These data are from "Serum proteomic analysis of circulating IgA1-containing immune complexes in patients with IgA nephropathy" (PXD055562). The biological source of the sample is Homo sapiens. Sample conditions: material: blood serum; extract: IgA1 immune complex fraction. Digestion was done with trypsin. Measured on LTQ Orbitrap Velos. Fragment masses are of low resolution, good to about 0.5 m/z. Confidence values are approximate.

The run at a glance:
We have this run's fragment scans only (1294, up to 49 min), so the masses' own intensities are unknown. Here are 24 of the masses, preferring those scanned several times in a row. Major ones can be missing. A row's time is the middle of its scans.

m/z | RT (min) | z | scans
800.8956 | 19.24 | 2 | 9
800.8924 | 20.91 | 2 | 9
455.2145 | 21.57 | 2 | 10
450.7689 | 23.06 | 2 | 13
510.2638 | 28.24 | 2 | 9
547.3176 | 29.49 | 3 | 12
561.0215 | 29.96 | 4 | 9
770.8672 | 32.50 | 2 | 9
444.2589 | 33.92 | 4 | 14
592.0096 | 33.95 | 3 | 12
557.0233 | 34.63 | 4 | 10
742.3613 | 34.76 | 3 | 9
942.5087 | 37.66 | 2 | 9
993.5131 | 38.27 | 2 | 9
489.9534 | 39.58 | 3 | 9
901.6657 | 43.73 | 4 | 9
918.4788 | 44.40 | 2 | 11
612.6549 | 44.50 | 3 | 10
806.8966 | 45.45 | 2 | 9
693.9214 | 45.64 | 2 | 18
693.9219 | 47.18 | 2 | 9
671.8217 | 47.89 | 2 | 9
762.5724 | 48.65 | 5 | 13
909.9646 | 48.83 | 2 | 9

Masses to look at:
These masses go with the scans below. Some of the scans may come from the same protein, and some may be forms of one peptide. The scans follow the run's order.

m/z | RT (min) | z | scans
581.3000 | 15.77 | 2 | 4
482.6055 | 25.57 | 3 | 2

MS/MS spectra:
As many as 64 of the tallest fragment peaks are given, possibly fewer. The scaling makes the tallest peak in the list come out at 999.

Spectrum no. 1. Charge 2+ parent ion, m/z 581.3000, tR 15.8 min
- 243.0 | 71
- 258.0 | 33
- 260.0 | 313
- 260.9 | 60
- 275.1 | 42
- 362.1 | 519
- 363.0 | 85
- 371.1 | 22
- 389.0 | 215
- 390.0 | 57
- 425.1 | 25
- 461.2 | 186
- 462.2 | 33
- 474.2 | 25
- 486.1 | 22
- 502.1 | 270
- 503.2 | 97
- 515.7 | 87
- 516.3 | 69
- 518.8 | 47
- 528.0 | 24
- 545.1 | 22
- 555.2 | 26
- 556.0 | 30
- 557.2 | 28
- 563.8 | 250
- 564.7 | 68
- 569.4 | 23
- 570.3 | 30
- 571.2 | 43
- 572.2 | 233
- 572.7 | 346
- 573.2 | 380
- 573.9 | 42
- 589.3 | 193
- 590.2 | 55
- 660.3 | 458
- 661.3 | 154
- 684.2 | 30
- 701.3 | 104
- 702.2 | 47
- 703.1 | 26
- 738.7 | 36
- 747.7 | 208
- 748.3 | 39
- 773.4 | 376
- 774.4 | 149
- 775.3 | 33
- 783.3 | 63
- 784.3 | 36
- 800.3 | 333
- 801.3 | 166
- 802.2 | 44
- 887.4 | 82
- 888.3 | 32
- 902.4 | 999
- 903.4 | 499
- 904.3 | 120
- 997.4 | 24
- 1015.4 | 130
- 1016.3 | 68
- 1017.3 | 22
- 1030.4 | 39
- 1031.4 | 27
Putative IDs:
  MQELALSEGAL | 55%
  MEEAEQLALK | 5%
  something unlisted | 40%
The evidence is split between these peptides.
Source protein: DnaJ homolog subfamily C member 13 (DNAJC13, O75165), if the peptide is right
Assigned peaks under the best match:
- 243.0 | 71 "b2-NH3"
- 258.0 | 33 "?"
- 260.0 | 313 "b2 or y3"
- 260.9 | 60 "?"
- 275.1 | 42 "?"
- 362.1 | 519 "?"
- 363.0 | 85 "?"
- 371.1 | 22 "?"
- 389.0 | 215 "b3 or y4"
- 390.0 | 57 "?"
- 425.1 | 25 "?"
- 461.2 | 186 "?"
- 462.2 | 33 "?"
- 474.2 | 25 "a4"
- 486.1 | 22 "?"
- 502.1 | 270 "b4"
- 503.2 | 97 "b4 iso1"
- 515.7 | 87 "?"
- 516.3 | 69 "?"
- 518.8 | 47 "?"
- 528.0 | 24 "?"
- 545.1 | 22 "?"
- 555.2 | 26 "b5-H2O"
- 556.0 | 30 "?"
- 557.2 | 28 "?"
- 563.8 | 250 "?"
- 564.7 | 68 "?"
- 569.4 | 23 "?"
- 570.3 | 30 "?"
- 571.2 | 43 "y6-H2O"
- 572.2 | 233 "?"
- 572.7 | 346 "precursor-H2O++"
- 573.2 | 380 "b5"
- 573.9 | 42 "?"
- 589.3 | 193 "y6"
- 590.2 | 55 "y6 iso1"
- 660.3 | 458 "y7"
- 661.3 | 154 "y7 iso1"
- 684.2 | 30 "?"
- 701.3 | 104 "?"
- 702.2 | 47 "?"
- 703.1 | 26 "?"
- 738.7 | 36 "?"
- 747.7 | 208 "?"
- 748.3 | 39 "?"
- 773.4 | 376 "y8"
- 774.4 | 149 "y8 iso1"
- 775.3 | 33 "?"
- 783.3 | 63 "?"
- 784.3 | 36 "?"
- 800.3 | 333 "?"
- 801.3 | 166 "?"
- 802.2 | 44 "?"
- 887.4 | 82 "?"
- 888.3 | 32 "?"
- 902.4 | 999 "y9"
- 903.4 | 499 "y9 iso1"
- 904.3 | 120 "?"
- 997.4 | 24 "?"
- 1015.4 | 130 "?"
- 1016.3 | 68 "?"
- 1017.3 | 22 "?"
- 1030.4 | 39 "?"
- 1031.4 | 27 "?"

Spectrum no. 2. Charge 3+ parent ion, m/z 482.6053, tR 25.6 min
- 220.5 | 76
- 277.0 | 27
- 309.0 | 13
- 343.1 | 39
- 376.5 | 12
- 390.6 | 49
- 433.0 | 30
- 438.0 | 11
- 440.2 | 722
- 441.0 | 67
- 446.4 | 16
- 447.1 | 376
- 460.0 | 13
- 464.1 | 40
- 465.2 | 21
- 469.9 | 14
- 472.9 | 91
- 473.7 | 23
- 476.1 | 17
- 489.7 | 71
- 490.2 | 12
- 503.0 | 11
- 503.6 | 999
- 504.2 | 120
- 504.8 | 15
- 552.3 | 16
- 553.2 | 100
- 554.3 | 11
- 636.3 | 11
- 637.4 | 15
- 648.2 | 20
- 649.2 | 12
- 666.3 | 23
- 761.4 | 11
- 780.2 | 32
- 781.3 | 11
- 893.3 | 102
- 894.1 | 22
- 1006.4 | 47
Putative IDs: unidentified

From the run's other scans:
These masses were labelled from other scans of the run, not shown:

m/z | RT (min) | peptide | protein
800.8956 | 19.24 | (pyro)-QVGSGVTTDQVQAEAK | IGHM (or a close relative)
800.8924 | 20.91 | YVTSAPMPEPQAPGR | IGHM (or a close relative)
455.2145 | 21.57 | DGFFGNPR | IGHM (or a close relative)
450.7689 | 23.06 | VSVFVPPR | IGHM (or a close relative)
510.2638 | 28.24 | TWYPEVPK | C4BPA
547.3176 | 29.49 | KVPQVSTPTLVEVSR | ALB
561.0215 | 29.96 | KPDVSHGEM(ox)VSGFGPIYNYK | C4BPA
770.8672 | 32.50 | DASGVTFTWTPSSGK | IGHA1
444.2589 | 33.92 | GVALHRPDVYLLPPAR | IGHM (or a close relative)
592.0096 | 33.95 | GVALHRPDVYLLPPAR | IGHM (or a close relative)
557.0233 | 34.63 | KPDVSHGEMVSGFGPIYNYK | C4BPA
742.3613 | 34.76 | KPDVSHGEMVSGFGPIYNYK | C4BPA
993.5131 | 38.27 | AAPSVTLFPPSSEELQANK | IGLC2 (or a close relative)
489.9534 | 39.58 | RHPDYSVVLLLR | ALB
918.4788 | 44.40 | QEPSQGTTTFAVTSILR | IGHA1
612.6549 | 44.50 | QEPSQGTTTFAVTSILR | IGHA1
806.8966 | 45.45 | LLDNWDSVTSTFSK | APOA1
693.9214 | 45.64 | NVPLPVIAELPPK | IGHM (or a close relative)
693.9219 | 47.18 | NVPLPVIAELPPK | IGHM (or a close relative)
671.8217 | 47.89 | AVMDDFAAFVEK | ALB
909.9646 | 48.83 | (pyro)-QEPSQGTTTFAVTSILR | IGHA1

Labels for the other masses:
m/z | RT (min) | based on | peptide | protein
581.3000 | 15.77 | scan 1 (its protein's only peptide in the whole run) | MQELALSEGAL (uncertain) | DNAJC13, if the peptide is right (rests on one peptide)
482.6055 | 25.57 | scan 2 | unassigned | -
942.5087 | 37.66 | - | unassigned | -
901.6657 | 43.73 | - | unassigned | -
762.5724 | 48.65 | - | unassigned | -